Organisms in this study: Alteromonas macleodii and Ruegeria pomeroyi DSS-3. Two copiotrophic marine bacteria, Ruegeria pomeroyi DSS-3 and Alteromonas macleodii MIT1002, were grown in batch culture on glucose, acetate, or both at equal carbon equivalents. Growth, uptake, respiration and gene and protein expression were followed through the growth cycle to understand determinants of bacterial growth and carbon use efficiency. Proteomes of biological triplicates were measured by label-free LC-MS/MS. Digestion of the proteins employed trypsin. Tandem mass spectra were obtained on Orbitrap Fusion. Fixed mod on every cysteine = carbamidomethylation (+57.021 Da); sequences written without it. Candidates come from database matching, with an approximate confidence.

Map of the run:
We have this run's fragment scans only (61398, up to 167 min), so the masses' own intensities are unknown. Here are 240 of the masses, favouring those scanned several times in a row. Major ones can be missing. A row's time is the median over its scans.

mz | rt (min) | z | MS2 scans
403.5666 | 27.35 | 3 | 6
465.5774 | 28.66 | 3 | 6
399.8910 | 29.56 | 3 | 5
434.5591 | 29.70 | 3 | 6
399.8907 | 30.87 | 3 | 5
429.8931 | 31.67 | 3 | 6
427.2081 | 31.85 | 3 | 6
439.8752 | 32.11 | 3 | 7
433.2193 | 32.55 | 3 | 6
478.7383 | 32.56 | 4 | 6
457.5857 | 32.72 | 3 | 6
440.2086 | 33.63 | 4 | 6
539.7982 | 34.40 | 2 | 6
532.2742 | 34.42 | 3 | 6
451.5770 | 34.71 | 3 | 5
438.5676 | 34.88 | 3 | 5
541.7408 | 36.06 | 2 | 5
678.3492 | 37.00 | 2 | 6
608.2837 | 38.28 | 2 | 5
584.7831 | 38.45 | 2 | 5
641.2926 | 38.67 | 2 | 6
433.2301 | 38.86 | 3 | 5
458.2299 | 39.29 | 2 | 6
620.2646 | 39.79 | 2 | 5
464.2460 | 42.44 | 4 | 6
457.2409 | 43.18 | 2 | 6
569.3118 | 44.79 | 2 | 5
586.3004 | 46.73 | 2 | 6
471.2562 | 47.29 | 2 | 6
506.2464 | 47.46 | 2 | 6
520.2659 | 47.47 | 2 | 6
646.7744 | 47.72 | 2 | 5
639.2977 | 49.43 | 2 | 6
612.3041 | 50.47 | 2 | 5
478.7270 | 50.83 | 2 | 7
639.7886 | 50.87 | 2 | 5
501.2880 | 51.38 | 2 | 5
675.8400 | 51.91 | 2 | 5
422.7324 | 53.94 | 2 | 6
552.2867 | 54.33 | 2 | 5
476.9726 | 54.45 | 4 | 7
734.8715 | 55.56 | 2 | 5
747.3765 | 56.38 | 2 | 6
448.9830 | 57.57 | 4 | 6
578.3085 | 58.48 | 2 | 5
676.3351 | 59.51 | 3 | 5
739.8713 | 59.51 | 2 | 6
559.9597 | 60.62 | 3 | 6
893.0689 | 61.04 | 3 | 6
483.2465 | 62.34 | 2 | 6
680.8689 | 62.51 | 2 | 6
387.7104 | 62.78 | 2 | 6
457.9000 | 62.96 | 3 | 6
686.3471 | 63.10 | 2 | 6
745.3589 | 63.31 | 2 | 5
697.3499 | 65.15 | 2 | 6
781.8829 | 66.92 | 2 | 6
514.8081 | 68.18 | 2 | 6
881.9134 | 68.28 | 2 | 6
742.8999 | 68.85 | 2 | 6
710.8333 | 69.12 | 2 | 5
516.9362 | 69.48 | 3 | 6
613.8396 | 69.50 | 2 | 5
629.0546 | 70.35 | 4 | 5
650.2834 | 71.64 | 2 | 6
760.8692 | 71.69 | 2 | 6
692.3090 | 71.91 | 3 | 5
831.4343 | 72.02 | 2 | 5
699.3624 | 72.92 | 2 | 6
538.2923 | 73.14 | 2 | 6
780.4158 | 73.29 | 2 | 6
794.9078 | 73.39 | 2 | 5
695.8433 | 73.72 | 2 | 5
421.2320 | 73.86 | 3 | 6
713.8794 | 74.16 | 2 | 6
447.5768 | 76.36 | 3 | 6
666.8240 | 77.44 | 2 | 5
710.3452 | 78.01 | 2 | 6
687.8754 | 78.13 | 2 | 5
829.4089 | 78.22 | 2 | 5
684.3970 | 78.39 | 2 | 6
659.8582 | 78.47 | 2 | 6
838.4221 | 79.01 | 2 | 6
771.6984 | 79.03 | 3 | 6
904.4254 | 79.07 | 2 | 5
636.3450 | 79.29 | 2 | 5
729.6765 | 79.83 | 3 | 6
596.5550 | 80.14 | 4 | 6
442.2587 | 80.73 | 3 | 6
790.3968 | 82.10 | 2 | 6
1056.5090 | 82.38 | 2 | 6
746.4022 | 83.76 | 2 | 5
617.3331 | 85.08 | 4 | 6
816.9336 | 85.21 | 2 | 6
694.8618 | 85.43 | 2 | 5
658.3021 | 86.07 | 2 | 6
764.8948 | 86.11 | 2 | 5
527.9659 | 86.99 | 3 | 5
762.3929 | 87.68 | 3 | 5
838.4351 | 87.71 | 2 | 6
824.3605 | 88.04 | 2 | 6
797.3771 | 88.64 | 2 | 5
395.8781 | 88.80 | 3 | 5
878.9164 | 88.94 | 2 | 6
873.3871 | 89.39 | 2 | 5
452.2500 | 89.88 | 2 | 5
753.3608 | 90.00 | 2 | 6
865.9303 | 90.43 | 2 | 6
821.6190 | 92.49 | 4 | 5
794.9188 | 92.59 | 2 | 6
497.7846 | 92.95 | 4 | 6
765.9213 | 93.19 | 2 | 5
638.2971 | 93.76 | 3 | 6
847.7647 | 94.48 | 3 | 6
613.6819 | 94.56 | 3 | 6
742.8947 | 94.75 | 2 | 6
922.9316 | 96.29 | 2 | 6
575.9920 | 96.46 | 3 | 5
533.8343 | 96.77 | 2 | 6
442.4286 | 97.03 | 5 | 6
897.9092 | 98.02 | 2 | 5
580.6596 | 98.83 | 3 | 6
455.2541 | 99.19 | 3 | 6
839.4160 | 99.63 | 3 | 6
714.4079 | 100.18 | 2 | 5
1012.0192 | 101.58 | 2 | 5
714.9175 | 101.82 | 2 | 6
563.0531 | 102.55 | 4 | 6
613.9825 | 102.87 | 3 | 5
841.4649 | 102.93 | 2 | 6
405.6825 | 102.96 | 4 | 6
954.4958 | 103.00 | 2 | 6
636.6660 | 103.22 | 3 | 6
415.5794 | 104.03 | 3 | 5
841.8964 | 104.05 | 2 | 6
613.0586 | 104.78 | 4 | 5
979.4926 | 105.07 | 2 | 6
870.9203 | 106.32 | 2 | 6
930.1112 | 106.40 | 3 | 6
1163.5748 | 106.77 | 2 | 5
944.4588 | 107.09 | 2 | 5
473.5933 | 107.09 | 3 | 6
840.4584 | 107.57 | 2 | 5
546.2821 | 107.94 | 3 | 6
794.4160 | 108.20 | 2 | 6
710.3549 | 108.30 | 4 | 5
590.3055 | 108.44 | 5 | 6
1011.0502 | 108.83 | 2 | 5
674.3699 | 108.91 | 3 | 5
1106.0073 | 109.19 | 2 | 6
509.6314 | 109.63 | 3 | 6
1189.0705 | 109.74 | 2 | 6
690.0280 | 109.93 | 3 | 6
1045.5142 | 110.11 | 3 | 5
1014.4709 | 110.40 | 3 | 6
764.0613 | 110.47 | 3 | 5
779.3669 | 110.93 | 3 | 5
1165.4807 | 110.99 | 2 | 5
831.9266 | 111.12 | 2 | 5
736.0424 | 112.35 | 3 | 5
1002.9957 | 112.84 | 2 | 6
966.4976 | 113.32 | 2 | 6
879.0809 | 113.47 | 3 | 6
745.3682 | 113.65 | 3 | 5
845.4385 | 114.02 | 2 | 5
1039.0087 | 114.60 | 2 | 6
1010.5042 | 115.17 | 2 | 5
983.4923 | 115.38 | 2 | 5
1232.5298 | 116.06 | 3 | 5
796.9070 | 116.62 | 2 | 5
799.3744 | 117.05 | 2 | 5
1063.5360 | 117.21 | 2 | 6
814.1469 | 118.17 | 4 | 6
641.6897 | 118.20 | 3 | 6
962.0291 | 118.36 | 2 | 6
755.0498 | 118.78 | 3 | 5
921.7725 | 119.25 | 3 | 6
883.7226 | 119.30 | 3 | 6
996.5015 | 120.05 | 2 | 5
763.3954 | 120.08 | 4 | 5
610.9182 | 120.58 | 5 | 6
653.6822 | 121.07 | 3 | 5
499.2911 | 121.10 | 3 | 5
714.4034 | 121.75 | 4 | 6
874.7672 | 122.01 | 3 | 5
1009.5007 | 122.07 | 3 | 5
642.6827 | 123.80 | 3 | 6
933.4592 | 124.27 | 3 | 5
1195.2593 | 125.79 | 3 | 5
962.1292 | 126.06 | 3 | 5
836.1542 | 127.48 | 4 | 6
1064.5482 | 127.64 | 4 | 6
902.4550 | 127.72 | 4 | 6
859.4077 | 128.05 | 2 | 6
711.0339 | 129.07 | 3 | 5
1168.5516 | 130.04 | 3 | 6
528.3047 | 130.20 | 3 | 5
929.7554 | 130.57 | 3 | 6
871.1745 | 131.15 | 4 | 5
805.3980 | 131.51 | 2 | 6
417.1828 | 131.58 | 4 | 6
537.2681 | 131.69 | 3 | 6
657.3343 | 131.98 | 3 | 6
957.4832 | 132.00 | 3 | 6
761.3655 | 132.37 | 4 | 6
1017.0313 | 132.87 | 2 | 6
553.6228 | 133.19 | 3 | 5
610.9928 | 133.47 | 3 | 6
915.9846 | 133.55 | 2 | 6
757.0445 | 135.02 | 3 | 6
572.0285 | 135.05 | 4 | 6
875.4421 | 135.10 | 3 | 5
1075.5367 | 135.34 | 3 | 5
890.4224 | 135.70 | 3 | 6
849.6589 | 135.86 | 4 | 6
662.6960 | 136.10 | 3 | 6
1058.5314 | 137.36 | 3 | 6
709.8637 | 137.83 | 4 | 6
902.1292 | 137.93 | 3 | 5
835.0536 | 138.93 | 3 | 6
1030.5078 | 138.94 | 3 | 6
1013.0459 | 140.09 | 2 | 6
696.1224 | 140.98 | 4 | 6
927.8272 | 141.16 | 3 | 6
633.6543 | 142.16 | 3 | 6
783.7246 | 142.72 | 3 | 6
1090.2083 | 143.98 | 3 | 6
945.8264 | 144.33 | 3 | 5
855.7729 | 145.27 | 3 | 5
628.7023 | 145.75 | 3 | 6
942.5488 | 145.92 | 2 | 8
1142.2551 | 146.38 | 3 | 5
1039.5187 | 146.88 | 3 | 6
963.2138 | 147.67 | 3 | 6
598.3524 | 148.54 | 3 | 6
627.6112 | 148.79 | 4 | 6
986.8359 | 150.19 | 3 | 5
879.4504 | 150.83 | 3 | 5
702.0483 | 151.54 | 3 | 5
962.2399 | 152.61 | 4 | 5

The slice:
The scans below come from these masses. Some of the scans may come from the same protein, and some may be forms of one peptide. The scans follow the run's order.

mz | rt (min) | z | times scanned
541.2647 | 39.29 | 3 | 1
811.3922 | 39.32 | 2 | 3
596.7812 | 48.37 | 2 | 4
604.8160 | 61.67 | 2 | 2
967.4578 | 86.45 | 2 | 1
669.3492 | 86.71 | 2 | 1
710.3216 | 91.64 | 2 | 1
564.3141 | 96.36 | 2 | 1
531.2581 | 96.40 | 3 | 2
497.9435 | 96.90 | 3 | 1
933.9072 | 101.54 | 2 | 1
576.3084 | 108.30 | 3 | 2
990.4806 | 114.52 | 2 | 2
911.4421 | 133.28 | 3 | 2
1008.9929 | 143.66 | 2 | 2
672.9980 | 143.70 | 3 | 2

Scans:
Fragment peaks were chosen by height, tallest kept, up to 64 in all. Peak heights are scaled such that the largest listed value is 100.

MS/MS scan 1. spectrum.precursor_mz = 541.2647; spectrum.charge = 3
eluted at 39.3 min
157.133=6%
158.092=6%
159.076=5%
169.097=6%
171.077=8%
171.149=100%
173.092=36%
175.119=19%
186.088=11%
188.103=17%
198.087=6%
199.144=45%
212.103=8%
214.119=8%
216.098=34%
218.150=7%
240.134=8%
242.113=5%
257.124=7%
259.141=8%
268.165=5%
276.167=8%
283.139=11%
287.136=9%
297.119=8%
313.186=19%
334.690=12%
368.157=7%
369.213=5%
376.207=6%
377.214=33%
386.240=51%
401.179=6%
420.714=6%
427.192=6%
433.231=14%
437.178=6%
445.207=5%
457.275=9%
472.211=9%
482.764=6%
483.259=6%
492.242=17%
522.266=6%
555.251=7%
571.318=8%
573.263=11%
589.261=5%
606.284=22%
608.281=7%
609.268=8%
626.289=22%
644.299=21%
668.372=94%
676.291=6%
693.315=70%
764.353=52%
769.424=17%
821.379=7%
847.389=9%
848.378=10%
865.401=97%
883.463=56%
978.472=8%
Peaks accounted for: y1 = 175.12, y2 = 276.17, y3 = 377.21, y4 = 492.24, y5 = 606.28, y6 = 693.32, y7 = 764.35, y8 = 865.40, b2 = 173.09, b5 = 445.21, b6 = 573.26, b7 = 644.30, y1-NH3 = 158.09, y2-NH3 = 259.14, y5-NH3 = 589.26, y6-NH3 = 676.29, y8-H2O = 847.39, y8-NH3 = 848.38, b3-H2O = 242.11, b5-H2O = 427.19, b6-H2O = 555.25, b7-H2O = 626.29, internal AS = 159.08, internal QG = 186.09, internal SQ-CO = 188.10, internal SQ-H2O = 198.09, internal SQ = 216.10, internal GQA = 257.12, internal ASQ = 287.14, internal SQGQ = 401.18
Candidate peptides:
1) TASQGQAITASNDTTR: very strong
Protein: Lipoprotein, putative (SPO3433, Q5LMX9)
Looks chimeric with: VVNTPNAPAAK (2+), giving b2 = 199.14, y2 = 218.15, b3 = 313.19, y4 = 386.24, y5 = 457.28, y6 = 571.32, y7 = 668.37, y8 = 769.42, y9 = 883.46

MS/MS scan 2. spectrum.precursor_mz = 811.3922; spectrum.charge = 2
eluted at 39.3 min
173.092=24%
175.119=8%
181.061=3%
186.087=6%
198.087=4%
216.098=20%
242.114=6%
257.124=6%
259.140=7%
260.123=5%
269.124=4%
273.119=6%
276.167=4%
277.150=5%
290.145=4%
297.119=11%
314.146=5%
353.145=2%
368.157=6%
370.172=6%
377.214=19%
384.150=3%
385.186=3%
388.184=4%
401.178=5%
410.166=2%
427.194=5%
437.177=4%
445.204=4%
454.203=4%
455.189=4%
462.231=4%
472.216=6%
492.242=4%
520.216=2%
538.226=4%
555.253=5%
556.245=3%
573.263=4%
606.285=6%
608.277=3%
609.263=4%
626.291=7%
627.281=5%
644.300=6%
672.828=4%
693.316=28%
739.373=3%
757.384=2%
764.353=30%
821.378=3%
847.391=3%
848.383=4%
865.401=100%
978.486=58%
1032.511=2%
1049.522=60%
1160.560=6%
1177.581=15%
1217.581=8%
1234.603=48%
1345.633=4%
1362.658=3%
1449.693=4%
The same neutral mass as scan 1, in a different charge state and at about the same time. Recurring here: scan 1's y1, y2, y3, y4, y5, y6, y7 and y8.
Peaks accounted for: y1 = 175.12, y2 = 276.17, y3 = 377.21, y4 = 492.24, y5 = 606.29, y6 = 693.32, y7 = 764.35, y8 = 865.40, y9 = 978.49, y10 = 1049.52, y11 = 1177.58, y12 = 1234.60, y13 = 1362.66, y14 = 1449.69, b2 = 173.09, b3 = 260.12, b4 = 388.18, b5 = 445.20, b6 = 573.26, b7 = 644.30, b8 = 757.38, y2-NH3 = 259.14, y8-H2O = 847.39, y8-NH3 = 848.38, y11-NH3 = 1160.56, y12-NH3 = 1217.58, y13-NH3 = 1345.63, y13-H2O++ = 672.83, b3-H2O = 242.11, b4-H2O = 370.17, b5-H2O = 427.19, b6-H2O = 555.25, b7-H2O = 626.29, b8-H2O = 739.37, internal QG = 186.09, internal SQ-H2O = 198.09, internal SQ = 216.10, internal GQA = 257.12, internal SQG = 273.12, internal QGQ = 314.15, internal QGQA = 385.19, internal SQGQ = 401.18
Candidate peptides:
1) TASQGQAITASNDTTR: very strong
Protein: Lipoprotein, putative (SPO3433, Q5LMX9)

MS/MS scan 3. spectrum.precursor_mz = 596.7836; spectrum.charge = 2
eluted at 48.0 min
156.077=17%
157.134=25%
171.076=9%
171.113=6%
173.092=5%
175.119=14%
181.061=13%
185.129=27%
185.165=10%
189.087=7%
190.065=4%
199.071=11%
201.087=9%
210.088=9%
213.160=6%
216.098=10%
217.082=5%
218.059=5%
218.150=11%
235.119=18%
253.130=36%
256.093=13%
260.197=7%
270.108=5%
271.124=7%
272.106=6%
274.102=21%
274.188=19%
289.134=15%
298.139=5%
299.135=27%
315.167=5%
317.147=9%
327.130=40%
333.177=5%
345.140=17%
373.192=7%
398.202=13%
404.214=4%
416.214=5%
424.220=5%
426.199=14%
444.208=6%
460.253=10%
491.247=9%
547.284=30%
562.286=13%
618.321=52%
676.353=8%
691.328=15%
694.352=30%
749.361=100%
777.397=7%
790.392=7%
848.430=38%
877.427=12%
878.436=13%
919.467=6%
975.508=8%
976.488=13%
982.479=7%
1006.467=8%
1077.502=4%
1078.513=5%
Peaks accounted for: y1 = 175.12, y2 = 274.19, y4 = 460.25, y5 = 547.28, y6 = 618.32, y7 = 749.36, y8 = 848.43, y9 = 919.47, y10 = 976.49, b2 = 217.08, b3 = 274.10, b4 = 345.14, b5 = 444.21, b2-H2O = 199.07, b3-H2O = 256.09, b4-H2O = 327.13, b5-H2O = 426.20, a2 = 189.09, a4 = 317.15, a5 = 416.21, internal AV = 171.11, internal SGA = 216.10, internal SGAV = 315.17, internal AVMA = 373.19
Candidate peptides:
1) ESGAVMASGEVR: very strong
Protein: Lipoprotein, putative (SPO3433, Q5LMX9)
Looks chimeric with: LAESVEASADAK (2+), giving b2 = 185.13, y2 = 218.15, y3 = 333.18, y4 = 404.21, y5 = 491.25, y6 = 562.29, y7 = 691.33, y8 = 790.39, y9 = 877.43, y10 = 1006.47, y11 = 1077.50

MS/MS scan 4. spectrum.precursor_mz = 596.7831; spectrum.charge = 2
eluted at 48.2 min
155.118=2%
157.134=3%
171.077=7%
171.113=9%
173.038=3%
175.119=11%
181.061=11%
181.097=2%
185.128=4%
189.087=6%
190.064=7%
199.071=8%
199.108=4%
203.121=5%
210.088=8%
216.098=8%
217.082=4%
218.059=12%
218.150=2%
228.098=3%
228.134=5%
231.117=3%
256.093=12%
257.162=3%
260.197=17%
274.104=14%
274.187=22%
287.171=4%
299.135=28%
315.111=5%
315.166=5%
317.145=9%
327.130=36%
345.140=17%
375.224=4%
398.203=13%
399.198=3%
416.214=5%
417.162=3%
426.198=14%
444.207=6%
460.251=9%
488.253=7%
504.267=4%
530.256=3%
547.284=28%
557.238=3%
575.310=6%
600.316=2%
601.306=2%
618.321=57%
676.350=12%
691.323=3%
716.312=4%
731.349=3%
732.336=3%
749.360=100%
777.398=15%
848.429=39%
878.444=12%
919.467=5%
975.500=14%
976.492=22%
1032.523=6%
The same precursor as scan 3 and at about the same time. Recurring here: that scan's y2, y4, y5, y6, y7, y8, y9 and y10.
Peaks accounted for: y1 = 175.12, y2 = 274.19, y4 = 460.25, y5 = 547.28, y6 = 618.32, y7 = 749.36, y8 = 848.43, y9 = 919.47, y10 = 976.49, b2 = 217.08, b3 = 274.10, b4 = 345.14, b5 = 444.21, y2-NH3 = 257.16, y5-NH3 = 530.26, y6-H2O = 600.32, y7-H2O = 731.35, y7-NH3 = 732.34, b2-H2O = 199.07, b3-H2O = 256.09, b4-H2O = 327.13, b5-H2O = 426.20, b6-H2O = 557.24, a2 = 189.09, a4 = 317.15, a5 = 416.21, internal AV = 171.11, internal VM-CO = 203.12, internal SGA = 216.10, internal GAV = 228.13, internal VM = 231.12, internal SGAV = 315.17
Candidate peptides:
1) ESGAVMASGEVR: very strong
Protein: Lipoprotein, putative (SPO3433, Q5LMX9)
Looks chimeric with: CGPTTTAEDLK (2+), giving b2 = 218.06, y2 = 260.20, b3 = 315.11, y3 = 375.22, y4 = 504.27, y6 = 676.35, y7 = 777.40, y8 = 878.44, y9 = 975.50, y10 = 1032.52

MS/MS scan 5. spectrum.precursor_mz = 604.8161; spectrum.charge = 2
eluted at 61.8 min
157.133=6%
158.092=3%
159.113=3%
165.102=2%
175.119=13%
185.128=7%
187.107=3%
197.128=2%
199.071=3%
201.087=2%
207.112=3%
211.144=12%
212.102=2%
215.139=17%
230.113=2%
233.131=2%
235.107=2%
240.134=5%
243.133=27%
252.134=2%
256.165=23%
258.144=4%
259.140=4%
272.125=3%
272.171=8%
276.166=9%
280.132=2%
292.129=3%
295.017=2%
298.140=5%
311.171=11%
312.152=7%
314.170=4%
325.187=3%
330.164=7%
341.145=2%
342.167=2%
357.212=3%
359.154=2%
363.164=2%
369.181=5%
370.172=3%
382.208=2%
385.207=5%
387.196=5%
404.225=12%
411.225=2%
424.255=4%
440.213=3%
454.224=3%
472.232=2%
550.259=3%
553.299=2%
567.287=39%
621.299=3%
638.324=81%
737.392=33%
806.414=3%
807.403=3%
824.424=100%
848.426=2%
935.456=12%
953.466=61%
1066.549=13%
Peaks accounted for: y1 = 175.12, y2 = 276.17, y3 = 404.23, y4 = 567.29, y5 = 638.32, y6 = 737.39, y7 = 824.42, y8 = 953.47, y9 = 1066.55, b3 = 256.17, b4 = 385.21, y1-NH3 = 158.09, y2-NH3 = 259.14, y3-NH3 = 387.20, y4-NH3 = 550.26, y5-NH3 = 621.30, y7-H2O = 806.41, y7-NH3 = 807.40, y8-H2O = 935.46, b5-H2O = 454.22, b6-H2O = 553.30, a4 = 357.21, internal AL-CO = 157.13, internal SV-CO = 159.11, internal AL = 185.13, internal SV = 187.11, internal AY-CO = 207.11, internal QT-H2O = 212.10, internal LE-CO = 215.14, internal QT = 230.11, internal AY = 235.11, internal SVA-H2O = 240.13, internal LE = 243.13, internal SVA = 258.14, internal YQ = 292.13, internal LES-H2O = 312.15, internal ALE = 314.17, internal LES = 330.16, internal AYQ = 363.16
Candidate peptides:
1) AALESVAYQTR: very strong
Protein: Glycerol kinase (glpK, Q5LWR1)

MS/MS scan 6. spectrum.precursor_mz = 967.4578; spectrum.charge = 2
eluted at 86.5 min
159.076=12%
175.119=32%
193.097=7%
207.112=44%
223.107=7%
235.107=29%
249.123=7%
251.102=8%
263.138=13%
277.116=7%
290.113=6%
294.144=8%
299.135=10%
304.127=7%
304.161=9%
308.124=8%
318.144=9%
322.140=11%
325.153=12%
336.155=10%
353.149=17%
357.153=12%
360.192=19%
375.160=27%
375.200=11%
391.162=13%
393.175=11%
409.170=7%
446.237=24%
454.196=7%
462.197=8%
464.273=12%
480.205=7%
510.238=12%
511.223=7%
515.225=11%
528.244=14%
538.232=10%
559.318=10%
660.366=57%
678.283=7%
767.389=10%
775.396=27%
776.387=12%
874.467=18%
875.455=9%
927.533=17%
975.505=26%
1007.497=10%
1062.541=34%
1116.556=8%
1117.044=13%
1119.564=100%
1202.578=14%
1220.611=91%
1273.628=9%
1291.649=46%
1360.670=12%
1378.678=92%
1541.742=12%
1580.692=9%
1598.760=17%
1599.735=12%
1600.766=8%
Peaks accounted for: y1 = 175.12, y2 = 304.16, y3 = 375.20, y4 = 446.24, y5 = 559.32, y6 = 660.37, y7 = 775.40, y8 = 874.47, y9 = 975.51, y10 = 1062.54, y11 = 1119.56, y12 = 1220.61, y13 = 1291.65, y14 = 1378.68, y15 = 1541.74, y16 = 1598.76, b2 = 235.11, b3 = 336.16, b4 = 393.18, y13-H2O = 1273.63, y14-H2O = 1360.67, b3-H2O = 318.14, b5-H2O = 538.23, a2 = 207.11, internal TG = 159.08, internal YS-CO = 223.11, internal FT = 249.12, internal YS = 251.10, internal GYS-H2O = 290.11, internal TGY-H2O = 304.13, internal GYS = 308.12, internal TGY = 322.14, internal TGYS = 409.17
Candidate peptides:
1) SFTGYSATGSTVDTLAAER: very strong
Protein: Lipoprotein, putative (SPO3433, Q5LMX9)

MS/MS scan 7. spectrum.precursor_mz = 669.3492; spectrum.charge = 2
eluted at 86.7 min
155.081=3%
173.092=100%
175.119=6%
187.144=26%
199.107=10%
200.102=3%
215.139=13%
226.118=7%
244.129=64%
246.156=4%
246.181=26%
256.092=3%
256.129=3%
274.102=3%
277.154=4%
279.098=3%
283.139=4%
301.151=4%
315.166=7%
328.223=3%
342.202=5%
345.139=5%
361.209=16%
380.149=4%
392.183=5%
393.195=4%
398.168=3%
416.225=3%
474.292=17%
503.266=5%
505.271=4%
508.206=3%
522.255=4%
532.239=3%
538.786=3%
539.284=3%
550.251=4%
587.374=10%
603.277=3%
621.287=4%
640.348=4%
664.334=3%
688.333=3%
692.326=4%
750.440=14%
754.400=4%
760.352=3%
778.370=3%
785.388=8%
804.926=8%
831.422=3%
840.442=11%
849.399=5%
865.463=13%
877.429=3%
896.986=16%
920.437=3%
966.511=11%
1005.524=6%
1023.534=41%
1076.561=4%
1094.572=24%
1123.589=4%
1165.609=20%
Peaks accounted for: y2 = 246.18, y3 = 361.21, y4 = 474.29, y5 = 587.37, y6 = 750.44, y7 = 865.46, y8 = 966.51, y9 = 1023.53, y10 = 1094.57, y11 = 1165.61, b2 = 173.09, b3 = 244.13, b4 = 315.17, y9-H2O = 1005.52, y9-H2O++ = 503.27, y10-H2O = 1076.56, y10-H2O++ = 538.79, b2-H2O = 155.08, b3-H2O = 226.12, internal AAG = 200.10, internal GTD-H2O = 256.09, internal GTD = 274.10, internal YL = 277.15, internal DY = 279.10, internal AAGT = 301.15, internal LLD = 342.20, internal AGTD = 345.14, internal DYL = 392.18, y10-H2O++ 13C = 539.28
Candidate peptides:
1) TAAAGTDYLLDVK: very strong
Protein: Lipoprotein, putative (SPO3433, Q5LMX9)

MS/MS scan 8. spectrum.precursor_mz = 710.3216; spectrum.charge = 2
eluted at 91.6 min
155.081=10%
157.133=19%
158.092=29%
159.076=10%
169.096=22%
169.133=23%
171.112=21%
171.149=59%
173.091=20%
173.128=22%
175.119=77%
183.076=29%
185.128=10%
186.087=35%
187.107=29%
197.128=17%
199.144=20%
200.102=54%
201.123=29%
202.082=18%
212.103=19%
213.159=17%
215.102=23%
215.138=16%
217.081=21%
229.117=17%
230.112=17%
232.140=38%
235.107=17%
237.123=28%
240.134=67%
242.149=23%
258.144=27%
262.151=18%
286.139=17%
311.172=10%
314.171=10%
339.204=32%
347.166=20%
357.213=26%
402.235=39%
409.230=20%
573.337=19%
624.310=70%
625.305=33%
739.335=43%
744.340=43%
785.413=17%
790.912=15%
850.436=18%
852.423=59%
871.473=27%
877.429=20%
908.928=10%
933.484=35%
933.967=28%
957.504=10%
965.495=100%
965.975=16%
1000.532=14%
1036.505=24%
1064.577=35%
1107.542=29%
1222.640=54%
Peaks accounted for: y1 = 175.12, y5 = 573.34, b3 = 286.14, y1-NH3 = 158.09, a2 = 159.08, a3 = 258.14
Candidate peptides:
1) DAVAEDDMVALDR: very weak
Protein: Isoleucine--tRNA ligase (ileS, A0A6T9Y1R8, Alteromonas macleodii), if the peptide is right
Looks chimeric with: VVGTVLLDGTAYGR (2+), giving b2 = 199.14, y2 = 232.14, b4 = 357.21, y6 = 624.31, y7 = 739.34, y8 = 852.42, y10 = 1064.58, y12 = 1222.64

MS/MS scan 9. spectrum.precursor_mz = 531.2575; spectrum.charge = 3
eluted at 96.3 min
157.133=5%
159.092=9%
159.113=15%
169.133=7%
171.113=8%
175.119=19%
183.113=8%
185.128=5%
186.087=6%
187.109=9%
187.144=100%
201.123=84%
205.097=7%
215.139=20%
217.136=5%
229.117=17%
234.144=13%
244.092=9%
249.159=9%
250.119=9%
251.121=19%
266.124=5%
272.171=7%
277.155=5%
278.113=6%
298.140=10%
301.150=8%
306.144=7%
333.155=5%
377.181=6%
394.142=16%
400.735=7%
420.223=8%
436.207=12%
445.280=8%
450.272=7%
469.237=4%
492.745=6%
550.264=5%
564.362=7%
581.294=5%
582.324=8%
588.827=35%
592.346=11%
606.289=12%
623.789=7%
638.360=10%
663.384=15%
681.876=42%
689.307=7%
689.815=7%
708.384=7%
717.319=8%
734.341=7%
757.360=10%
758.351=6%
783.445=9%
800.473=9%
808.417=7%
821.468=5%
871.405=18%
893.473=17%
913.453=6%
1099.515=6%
Peaks accounted for: y2 = 234.14, y3 = 420.22, y5 = 606.29, y6 = 734.34, y7 = 871.41, y7++ = 436.21, y8++ = 492.75, y9 = 1099.52, y9++ = 550.26, y10++ = 623.79, y11++ = 689.31, b2 = 215.14, y6-NH3 = 717.32, a2 = 187.14, internal MFD = 394.14, Imm-W = 159.09, y11++ 13C = 689.82
Candidate peptides:
1) TLMFDIHQGEWSK: very strong
Protein: Glycerol kinase (glpK, Q5LWR1)

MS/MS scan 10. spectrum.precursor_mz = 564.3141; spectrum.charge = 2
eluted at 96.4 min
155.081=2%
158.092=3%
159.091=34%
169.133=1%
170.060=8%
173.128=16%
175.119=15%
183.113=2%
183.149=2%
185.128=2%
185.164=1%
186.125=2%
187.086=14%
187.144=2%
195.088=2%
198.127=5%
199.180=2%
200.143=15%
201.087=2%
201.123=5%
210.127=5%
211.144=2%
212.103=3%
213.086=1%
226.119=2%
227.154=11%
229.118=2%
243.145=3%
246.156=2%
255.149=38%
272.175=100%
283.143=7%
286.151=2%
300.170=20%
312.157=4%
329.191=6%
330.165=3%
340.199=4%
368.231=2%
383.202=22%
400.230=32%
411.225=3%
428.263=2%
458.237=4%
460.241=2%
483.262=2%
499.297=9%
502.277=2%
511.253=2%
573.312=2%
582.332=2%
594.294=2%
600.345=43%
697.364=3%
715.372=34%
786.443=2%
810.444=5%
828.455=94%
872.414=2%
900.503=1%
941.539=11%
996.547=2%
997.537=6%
Peaks accounted for: y1 = 175.12, y2 = 246.16, y4 = 400.23, y5 = 499.30, y6 = 600.35, y7 = 715.37, y8 = 828.46, y9 = 941.54, b2 = 300.17, y1-NH3 = 158.09, y3-NH3 = 286.15, y4-NH3 = 383.20, y6-H2O = 582.33, y7-H2O = 697.36, y8-H2O = 810.44, a2 = 272.18, internal PG = 155.08, internal TV-CO = 173.13, internal TV-H2O = 183.11, internal TV = 201.12, internal PGA = 226.12, internal LD = 229.12, internal LDT-H2O = 312.16, internal LDT = 330.17, Imm-W = 159.09
Candidate peptides:
1) WILDTVPGAR: very strong
Protein: Glycerol kinase (glpK, Q5LWR1)

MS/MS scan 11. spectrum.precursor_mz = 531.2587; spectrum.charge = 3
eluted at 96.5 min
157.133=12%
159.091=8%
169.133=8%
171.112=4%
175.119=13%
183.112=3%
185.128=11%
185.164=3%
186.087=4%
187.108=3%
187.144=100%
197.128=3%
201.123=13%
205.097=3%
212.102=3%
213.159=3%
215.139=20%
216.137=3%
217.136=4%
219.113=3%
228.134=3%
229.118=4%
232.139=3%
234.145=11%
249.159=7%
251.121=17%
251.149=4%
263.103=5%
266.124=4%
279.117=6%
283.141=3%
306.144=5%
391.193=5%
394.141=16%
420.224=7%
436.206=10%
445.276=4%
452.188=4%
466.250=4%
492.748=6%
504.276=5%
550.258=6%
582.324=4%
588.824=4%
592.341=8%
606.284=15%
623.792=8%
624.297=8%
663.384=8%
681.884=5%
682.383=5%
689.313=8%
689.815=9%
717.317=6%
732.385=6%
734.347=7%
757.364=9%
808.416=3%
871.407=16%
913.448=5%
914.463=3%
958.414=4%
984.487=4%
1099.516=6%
Same precursor as scan 9 and at about the same time. The peaks in common include that scan's y6, y7, y7++, y8++, y9, y9++, y10++ and y11++.
Peaks accounted for: y2 = 234.15, y3 = 420.22, y5 = 606.28, y6 = 734.35, y7 = 871.41, y7++ = 436.21, y8 = 984.49, y8++ = 492.75, y9 = 1099.52, y9++ = 550.26, y10++ = 623.79, y11++ = 689.31, b2 = 215.14, y2-H2O = 216.14, y6-NH3 = 717.32, b2-H2O = 197.13, a2 = 187.14, internal QG = 186.09, internal DI-CO = 201.12, internal DI = 229.12, internal MF-CO = 251.12, internal IH = 251.15, internal FD = 263.10, internal HQ = 266.12, internal MF = 279.12, internal MFD = 394.14, internal HQGE = 452.19, Imm-W = 159.09, y10++ 13C = 624.30, y11++ 13C = 689.82
Candidate peptides:
1) TLMFDIHQGEWSK: very strong
Protein: Glycerol kinase (glpK, Q5LWR1)

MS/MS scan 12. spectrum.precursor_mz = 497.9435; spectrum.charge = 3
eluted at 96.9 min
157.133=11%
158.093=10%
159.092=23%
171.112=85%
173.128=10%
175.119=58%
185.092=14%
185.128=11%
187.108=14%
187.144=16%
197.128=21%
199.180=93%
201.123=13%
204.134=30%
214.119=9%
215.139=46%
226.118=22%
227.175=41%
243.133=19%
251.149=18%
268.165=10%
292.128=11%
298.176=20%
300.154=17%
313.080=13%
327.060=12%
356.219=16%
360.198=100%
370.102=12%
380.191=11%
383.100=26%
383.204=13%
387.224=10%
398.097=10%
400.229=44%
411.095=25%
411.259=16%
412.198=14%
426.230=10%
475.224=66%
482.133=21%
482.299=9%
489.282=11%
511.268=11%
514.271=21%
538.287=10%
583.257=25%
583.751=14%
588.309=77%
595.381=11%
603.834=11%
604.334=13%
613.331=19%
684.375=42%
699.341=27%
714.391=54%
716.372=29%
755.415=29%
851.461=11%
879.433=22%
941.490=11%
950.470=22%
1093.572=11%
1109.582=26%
Peaks accounted for: y1 = 175.12, y3 = 360.20, y4 = 475.22, y5 = 588.31, y6 = 716.37, y7 = 879.43, y8 = 950.47, b2 = 227.18, y1-NH3 = 158.09, y6-NH3 = 699.34, b4-H2O = 411.26, b6-H2O = 595.38, a2 = 199.18, internal TTIA = 387.22
Candidate peptides:
1) LLTTIAYQLDGQR: very strong
Protein: Glycerol kinase (glpK, Q5LWR1)

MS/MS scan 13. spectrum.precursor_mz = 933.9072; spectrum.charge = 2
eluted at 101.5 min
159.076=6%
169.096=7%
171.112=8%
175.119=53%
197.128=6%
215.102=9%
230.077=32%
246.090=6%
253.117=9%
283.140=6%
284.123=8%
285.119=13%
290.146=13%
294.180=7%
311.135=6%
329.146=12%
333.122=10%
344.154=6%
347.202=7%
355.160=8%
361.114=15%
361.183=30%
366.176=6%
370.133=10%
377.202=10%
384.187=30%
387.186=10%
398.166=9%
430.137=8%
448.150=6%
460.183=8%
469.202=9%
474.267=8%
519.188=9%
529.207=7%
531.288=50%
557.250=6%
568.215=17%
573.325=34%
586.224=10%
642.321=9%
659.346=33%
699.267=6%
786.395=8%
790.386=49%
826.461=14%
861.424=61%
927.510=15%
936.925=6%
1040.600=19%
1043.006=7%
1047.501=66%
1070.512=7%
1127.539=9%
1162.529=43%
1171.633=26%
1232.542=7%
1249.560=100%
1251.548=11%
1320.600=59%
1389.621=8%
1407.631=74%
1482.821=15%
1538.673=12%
Peaks accounted for: y1 = 175.12, y2 = 290.15, y3 = 361.18, y4 = 474.27, y5 = 531.29, y6 = 659.35, y7 = 790.39, y8 = 861.42, y9 = 1047.50, y10 = 1162.53, y11 = 1249.56, y12 = 1320.60, y13 = 1407.63, y14 = 1538.67, b2 = 215.10, b4 = 329.15, b5 = 460.18, y3-NH3 = 344.15, y6-NH3 = 642.32, y11-NH3 = 1232.54, y13-H2O = 1389.62, b4-H2O = 311.14, b6-H2O = 529.21, internal SA = 159.08, internal GL = 171.11, internal DGG = 230.08, internal GGM = 246.09, internal GGMS = 333.12, internal DGGM = 361.11
Candidate peptides:
1) VDGGMSASDWAMQGLADR: very strong
Protein: Glycerol kinase (glpK, Q5LWR1)

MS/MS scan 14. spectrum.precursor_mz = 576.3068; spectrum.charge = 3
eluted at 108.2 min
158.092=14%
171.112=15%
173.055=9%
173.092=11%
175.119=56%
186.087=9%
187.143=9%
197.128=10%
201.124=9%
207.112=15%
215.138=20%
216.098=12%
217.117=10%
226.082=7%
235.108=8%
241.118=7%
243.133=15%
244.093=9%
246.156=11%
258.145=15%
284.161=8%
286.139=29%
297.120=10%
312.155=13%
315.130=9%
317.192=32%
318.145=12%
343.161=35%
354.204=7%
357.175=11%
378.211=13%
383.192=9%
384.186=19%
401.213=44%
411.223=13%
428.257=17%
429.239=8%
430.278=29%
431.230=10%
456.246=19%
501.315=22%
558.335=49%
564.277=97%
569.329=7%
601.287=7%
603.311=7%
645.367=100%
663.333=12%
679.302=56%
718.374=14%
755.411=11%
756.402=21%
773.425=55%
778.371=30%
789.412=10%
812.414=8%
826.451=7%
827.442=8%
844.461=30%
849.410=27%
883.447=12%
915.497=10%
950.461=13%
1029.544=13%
Peaks accounted for: y1 = 175.12, y2 = 246.16, y3 = 317.19, y4 = 430.28, y5 = 501.32, y6 = 558.34, y7 = 645.37, y8 = 773.43, y9 = 844.46, y10 = 915.50, y11 = 1029.54, b2 = 173.06, b3 = 286.14, b4 = 343.16, b5 = 456.25, b6 = 569.33, b8 = 812.41, b9 = 883.45, y1-NH3 = 158.09, y8-H2O = 755.41, y8-NH3 = 756.40, y8-H2O++ = 378.21, y9-H2O = 826.45, y9-NH3 = 827.44, a3 = 258.15, internal GL = 171.11, internal NA = 186.09, internal IE-CO = 215.14, internal QS = 216.10, internal EN-H2O = 226.08, internal IE = 243.13, internal EN = 244.09, internal ENA-H2O = 297.12, internal ENA = 315.13, internal IEN = 357.18
Candidate peptides:
1) DGLGIIENAAQSGALAAR: very strong
Protein: Glycerol kinase (glpK, Q5LWR1)
Looks chimeric with: FSTLVDITAVDYPER (3+), giving b2 = 235.11, y3 = 401.21, y4 = 564.28, b6 = 663.33, y5 = 679.30, y6 = 778.37, y7 = 849.41, y8 = 950.46

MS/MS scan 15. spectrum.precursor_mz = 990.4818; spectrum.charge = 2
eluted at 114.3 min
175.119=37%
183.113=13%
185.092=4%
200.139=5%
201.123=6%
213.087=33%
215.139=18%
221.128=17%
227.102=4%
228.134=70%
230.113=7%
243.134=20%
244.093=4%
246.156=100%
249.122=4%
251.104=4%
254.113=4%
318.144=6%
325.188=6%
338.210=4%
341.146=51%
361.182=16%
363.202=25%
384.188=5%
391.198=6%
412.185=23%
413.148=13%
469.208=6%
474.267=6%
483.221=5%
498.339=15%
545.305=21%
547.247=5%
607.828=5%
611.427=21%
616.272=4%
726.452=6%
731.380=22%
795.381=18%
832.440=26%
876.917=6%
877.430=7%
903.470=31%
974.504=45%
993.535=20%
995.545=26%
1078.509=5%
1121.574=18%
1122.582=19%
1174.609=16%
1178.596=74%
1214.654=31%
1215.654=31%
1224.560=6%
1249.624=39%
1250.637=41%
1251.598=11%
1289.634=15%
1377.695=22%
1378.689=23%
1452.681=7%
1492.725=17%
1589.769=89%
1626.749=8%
Peaks accounted for: y1 = 175.12, y2 = 246.16, y3 = 361.18, y4 = 474.27, y5 = 545.31, y6 = 731.38, y7 = 832.44, y8 = 903.47, y9 = 974.50, y10 = 1121.57, y11 = 1178.60, y12 = 1249.62, y13 = 1377.70, y14 = 1492.73, y15 = 1589.77, y15++ = 795.38, y16++ = 876.92, b3 = 228.13, b4 = 391.20, a3 = 200.14, a4 = 363.20, internal PD-CO = 185.09, internal PD = 213.09, internal DQ = 244.09, internal PDQ = 341.15, internal PDQA = 412.19, internal PDQAGF = 616.27, y10 13C = 1122.58, y12 13C = 1250.64, y13 13C = 1378.69
Candidate peptides:
1) AGVYPDQAGFAATWALDAR: very strong
Protein: Glycerol kinase (glpK, Q5LWR1)

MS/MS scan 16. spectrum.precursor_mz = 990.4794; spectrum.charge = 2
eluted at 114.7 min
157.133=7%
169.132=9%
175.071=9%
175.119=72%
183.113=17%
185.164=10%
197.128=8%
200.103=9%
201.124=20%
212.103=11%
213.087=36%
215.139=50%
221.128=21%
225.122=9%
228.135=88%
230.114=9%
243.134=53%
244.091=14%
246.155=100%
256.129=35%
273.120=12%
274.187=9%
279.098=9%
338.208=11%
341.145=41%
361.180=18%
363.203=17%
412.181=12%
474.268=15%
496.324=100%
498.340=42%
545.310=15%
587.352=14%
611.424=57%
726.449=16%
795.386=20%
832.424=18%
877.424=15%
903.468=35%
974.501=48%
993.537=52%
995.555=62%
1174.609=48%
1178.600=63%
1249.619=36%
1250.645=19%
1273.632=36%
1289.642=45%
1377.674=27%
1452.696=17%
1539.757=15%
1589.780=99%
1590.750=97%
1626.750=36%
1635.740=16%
Same precursor as scan 15 and at about the same time. Recurring here: scan 15's y7, y8, y9, y11, y12, y13, y15 and y15++.
Peaks accounted for: y1 = 175.12, y2 = 246.16, y3 = 361.18, y4 = 474.27, y5 = 545.31, y7 = 832.42, y8 = 903.47, y9 = 974.50, y11 = 1178.60, y12 = 1249.62, y13 = 1377.67, y15 = 1589.78, y15++ = 795.39, b3 = 228.14, internal PDQ = 341.15, internal PDQA = 412.18
Candidate peptides:
1) AGVYPDQAGFAATWALDAR: very strong
Protein: Glycerol kinase (glpK, Q5LWR1)

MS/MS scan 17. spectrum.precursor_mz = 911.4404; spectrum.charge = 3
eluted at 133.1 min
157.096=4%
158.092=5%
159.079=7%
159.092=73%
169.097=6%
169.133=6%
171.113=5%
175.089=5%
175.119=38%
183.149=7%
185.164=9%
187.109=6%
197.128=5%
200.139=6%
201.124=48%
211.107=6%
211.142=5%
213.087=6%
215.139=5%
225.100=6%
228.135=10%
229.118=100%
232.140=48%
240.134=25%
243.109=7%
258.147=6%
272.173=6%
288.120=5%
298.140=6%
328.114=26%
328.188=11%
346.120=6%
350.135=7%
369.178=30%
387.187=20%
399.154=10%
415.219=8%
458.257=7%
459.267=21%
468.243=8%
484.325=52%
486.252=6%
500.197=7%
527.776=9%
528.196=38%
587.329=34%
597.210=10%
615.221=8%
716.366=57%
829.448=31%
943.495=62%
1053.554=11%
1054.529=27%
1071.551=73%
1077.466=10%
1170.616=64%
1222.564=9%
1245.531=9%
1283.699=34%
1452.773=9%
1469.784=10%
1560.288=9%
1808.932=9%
Peaks accounted for: y1 = 175.12, y2 = 232.14, y4 = 459.27, y5 = 587.33, y6 = 716.37, y7 = 829.45, y8 = 943.50, y9 = 1071.55, y10 = 1170.62, y11 = 1283.70, y12 = 1469.78, b2 = 229.12, b3 = 328.19, b4 = 415.22, b5 = 486.25, y1-NH3 = 158.09, y9-H2O = 1053.55, y9-NH3 = 1054.53, y12-NH3 = 1452.77, b2-H2O = 211.11, b5-H2O = 468.24, b12-H2O = 1245.53, a2 = 201.12, a5 = 458.26, internal AP = 169.10, internal LG = 171.11, internal VS = 187.11, internal VQ-CO = 200.14, internal PD = 213.09, internal VQ = 228.14, internal VSA-H2O = 240.13, internal QN = 243.11, internal VSA = 258.15, internal AES = 288.12, internal PDD = 328.11, internal EVSA = 387.19, internal APDD = 399.15, internal PDDAE = 528.20, internal PDDAES = 615.22, Imm-W = 159.09
Candidate peptides:
1) VEVSAPDDAESYWLVQNLEQNLGR: very strong
Protein: Lipoprotein, putative (SPO3433, Q5LMX9)

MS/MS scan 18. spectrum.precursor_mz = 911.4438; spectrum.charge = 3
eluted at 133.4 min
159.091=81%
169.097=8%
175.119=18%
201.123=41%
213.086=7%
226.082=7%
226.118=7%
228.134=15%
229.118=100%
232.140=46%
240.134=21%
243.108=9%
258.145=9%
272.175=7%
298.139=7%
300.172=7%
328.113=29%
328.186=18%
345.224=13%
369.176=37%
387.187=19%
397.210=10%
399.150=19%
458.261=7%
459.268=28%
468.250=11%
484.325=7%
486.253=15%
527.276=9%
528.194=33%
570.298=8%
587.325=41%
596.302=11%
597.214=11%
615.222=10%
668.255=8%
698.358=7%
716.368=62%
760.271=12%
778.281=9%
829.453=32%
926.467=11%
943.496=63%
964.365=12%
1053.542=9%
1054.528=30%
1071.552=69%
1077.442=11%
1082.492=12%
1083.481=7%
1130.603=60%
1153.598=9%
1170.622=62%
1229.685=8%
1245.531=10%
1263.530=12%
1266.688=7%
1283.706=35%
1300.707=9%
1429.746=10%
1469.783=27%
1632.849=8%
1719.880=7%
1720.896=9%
Same precursor as scan 17 and at about the same time. The peaks in common include scan 17's y5, y6, y7, y8, y9, y10, y11 and y12.
Peaks accounted for: y1 = 175.12, y2 = 232.14, y3 = 345.22, y4 = 459.27, y5 = 587.33, y6 = 716.37, y7 = 829.45, y8 = 943.50, y9 = 1071.55, y10 = 1170.62, y11 = 1283.71, y12 = 1469.78, y13 = 1632.85, y14 = 1719.88, b2 = 229.12, b3 = 328.19, b5 = 486.25, b12 = 1263.53, y5-NH3 = 570.30, y6-H2O = 698.36, y8-NH3 = 926.47, y9-H2O = 1053.54, y9-NH3 = 1054.53, y9-H2O++ = 527.28, y10-NH3 = 1153.60, y11-NH3 = 1266.69, b4-H2O = 397.21, b5-H2O = 468.25, b12-H2O = 1245.53, a2 = 201.12, a5 = 458.26, internal AP = 169.10, internal PD = 213.09, internal VQ = 228.13, internal VSA-H2O = 240.13, internal QN = 243.11, internal VSA = 258.15, internal WL-CO = 272.18, internal WL = 300.17, internal PDD = 328.11, internal EVSA = 387.19, internal APDD = 399.15, internal PDDAE = 528.19, internal PDDAES = 615.22, Imm-W = 159.09, y14 13C = 1720.90
Candidate peptides:
1) VEVSAPDDAESYWLVQNLEQNLGR: very strong
Protein: Lipoprotein, putative (SPO3433, Q5LMX9)

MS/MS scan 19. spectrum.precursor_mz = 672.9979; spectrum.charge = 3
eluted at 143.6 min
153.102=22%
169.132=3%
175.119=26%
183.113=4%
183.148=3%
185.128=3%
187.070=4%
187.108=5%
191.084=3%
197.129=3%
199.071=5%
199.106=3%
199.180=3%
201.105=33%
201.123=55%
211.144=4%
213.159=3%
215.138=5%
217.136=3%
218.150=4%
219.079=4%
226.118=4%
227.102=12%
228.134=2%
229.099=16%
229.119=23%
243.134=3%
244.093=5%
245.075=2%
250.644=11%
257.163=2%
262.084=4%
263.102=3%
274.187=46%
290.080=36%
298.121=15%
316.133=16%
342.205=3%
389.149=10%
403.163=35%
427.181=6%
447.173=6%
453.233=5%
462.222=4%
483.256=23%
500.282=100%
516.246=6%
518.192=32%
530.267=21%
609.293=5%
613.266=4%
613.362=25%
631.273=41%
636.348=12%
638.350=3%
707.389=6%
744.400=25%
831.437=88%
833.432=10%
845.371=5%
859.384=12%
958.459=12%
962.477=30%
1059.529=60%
Peaks accounted for: y1 = 175.12, y2 = 274.19, y4 = 500.28, y4++ = 250.64, y5 = 613.36, y6 = 744.40, y7 = 831.44, y8 = 962.48, y9 = 1059.53, y9++ = 530.27, b2 = 229.12, b3 = 389.15, b4 = 518.19, b5 = 631.27, b7 = 859.38, b8 = 958.46, y2-NH3 = 257.16, y4-NH3 = 483.26, b5-H2O = 613.27, a2 = 201.12, internal VP-CO = 169.13, internal LP-CO = 183.15, internal MS-CO = 191.08, internal VP = 197.13, internal PE-CO = 199.11, internal PM-CO = 201.11, internal LP = 211.14, internal EL-CO = 215.14, internal MS = 219.08, internal PE = 227.10, internal PM = 229.10, internal EL = 243.13, internal CE-CO = 262.08, internal CE = 290.08, internal PMS-H2O = 298.12, internal PMS = 316.13, internal ICE = 403.16, internal PMSM = 447.17, internal ICEL = 516.25
Candidate peptides:
1) DICELLDVPMSMLPEVR: very strong
Protein: Glycerol kinase (glpK, Q5LWR1)

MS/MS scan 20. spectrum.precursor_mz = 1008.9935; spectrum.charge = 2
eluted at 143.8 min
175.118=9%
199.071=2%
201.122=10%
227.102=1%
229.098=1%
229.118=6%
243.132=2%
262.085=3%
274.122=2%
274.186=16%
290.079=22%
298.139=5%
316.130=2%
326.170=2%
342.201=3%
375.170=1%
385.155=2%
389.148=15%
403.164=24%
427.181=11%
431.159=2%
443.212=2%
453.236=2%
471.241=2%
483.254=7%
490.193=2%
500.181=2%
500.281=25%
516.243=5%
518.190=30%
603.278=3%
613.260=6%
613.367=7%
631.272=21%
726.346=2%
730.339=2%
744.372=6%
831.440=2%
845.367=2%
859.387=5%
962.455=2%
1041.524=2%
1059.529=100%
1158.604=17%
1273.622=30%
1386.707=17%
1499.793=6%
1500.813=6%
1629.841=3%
The same neutral mass as scan 19, at another charge and at about the same time. Recurring here: scan 19's b5, b7, y1, y2, y4, y5, y7 and y9.
Peaks accounted for: y1 = 175.12, y2 = 274.19, y4 = 500.28, y5 = 613.37, y7 = 831.44, y9 = 1059.53, y10 = 1158.60, y11 = 1273.62, y12 = 1386.71, y13 = 1499.79, b2 = 229.12, b3 = 389.15, b4 = 518.19, b5 = 631.27, b7 = 859.39, y4-NH3 = 483.25, y9-H2O = 1041.52, b4-H2O = 500.18, b5-H2O = 613.26, b6-H2O = 726.35, a2 = 201.12, a4 = 490.19, a5 = 603.28, internal PE = 227.10, internal PM = 229.10, internal EL = 243.13, internal CE-CO = 262.09, internal IC = 274.12, internal CE = 290.08, internal PMS = 316.13, internal PEV = 326.17, internal LLD = 342.20, internal ICE-H2O = 385.16, internal ICE = 403.16, internal ELLD = 471.24, internal ICEL = 516.24
Candidate peptides:
1) DICELLDVPMSMLPEVR: very strong
Protein: Glycerol kinase (glpK, Q5LWR1)

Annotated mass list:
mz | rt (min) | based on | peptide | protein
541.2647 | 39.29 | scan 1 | TASQGQAITASNDTTR | Lipoprotein, putative (Q5LMX9)
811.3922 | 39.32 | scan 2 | TASQGQAITASNDTTR | Lipoprotein, putative (Q5LMX9)
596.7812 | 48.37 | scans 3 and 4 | ESGAVMASGEVR | Lipoprotein, putative (Q5LMX9)
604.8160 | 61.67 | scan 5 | AALESVAYQTR | glpK
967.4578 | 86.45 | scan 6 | SFTGYSATGSTVDTLAAER | Lipoprotein, putative (Q5LMX9)
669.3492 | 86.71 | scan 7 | TAAAGTDYLLDVK | Lipoprotein, putative (Q5LMX9)
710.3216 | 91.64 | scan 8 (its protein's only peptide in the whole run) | DAVAEDDMVALDR (only a guess) | ileS, if the peptide is right (rests on one peptide)
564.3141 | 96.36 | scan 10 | WILDTVPGAR | glpK
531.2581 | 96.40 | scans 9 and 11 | TLMFDIHQGEWSK | glpK
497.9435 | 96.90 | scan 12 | LLTTIAYQLDGQR | glpK
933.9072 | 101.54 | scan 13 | VDGGMSASDWAMQGLADR | glpK
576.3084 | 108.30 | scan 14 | DGLGIIENAAQSGALAAR | glpK
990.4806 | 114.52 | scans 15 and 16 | AGVYPDQAGFAATWALDAR | glpK
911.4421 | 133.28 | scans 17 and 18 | VEVSAPDDAESYWLVQNLEQNLGR | Lipoprotein, putative (Q5LMX9)
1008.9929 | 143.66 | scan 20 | DICELLDVPMSMLPEVR | glpK
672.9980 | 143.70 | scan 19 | DICELLDVPMSMLPEVR | glpK

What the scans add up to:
- Scans 1, 2, 3, 4, 6, 7, 17 and 18: 5 peptides of Lipoprotein, putative (SPO3433, Q5LMX9). These scans cover residues 38-74, 77-92 and 107-137 of its 163 residues.
- Scans 5, 9, 10, 11, 12, 13, 14, 15, 16, 19 and 20: 8 peptides of Glycerol kinase (glpK, Q5LWR1). These scans cover residues 141-150, 187-216, 281-293, 313-330, 374-384, 404-421 and 447-465 of its 492 residues.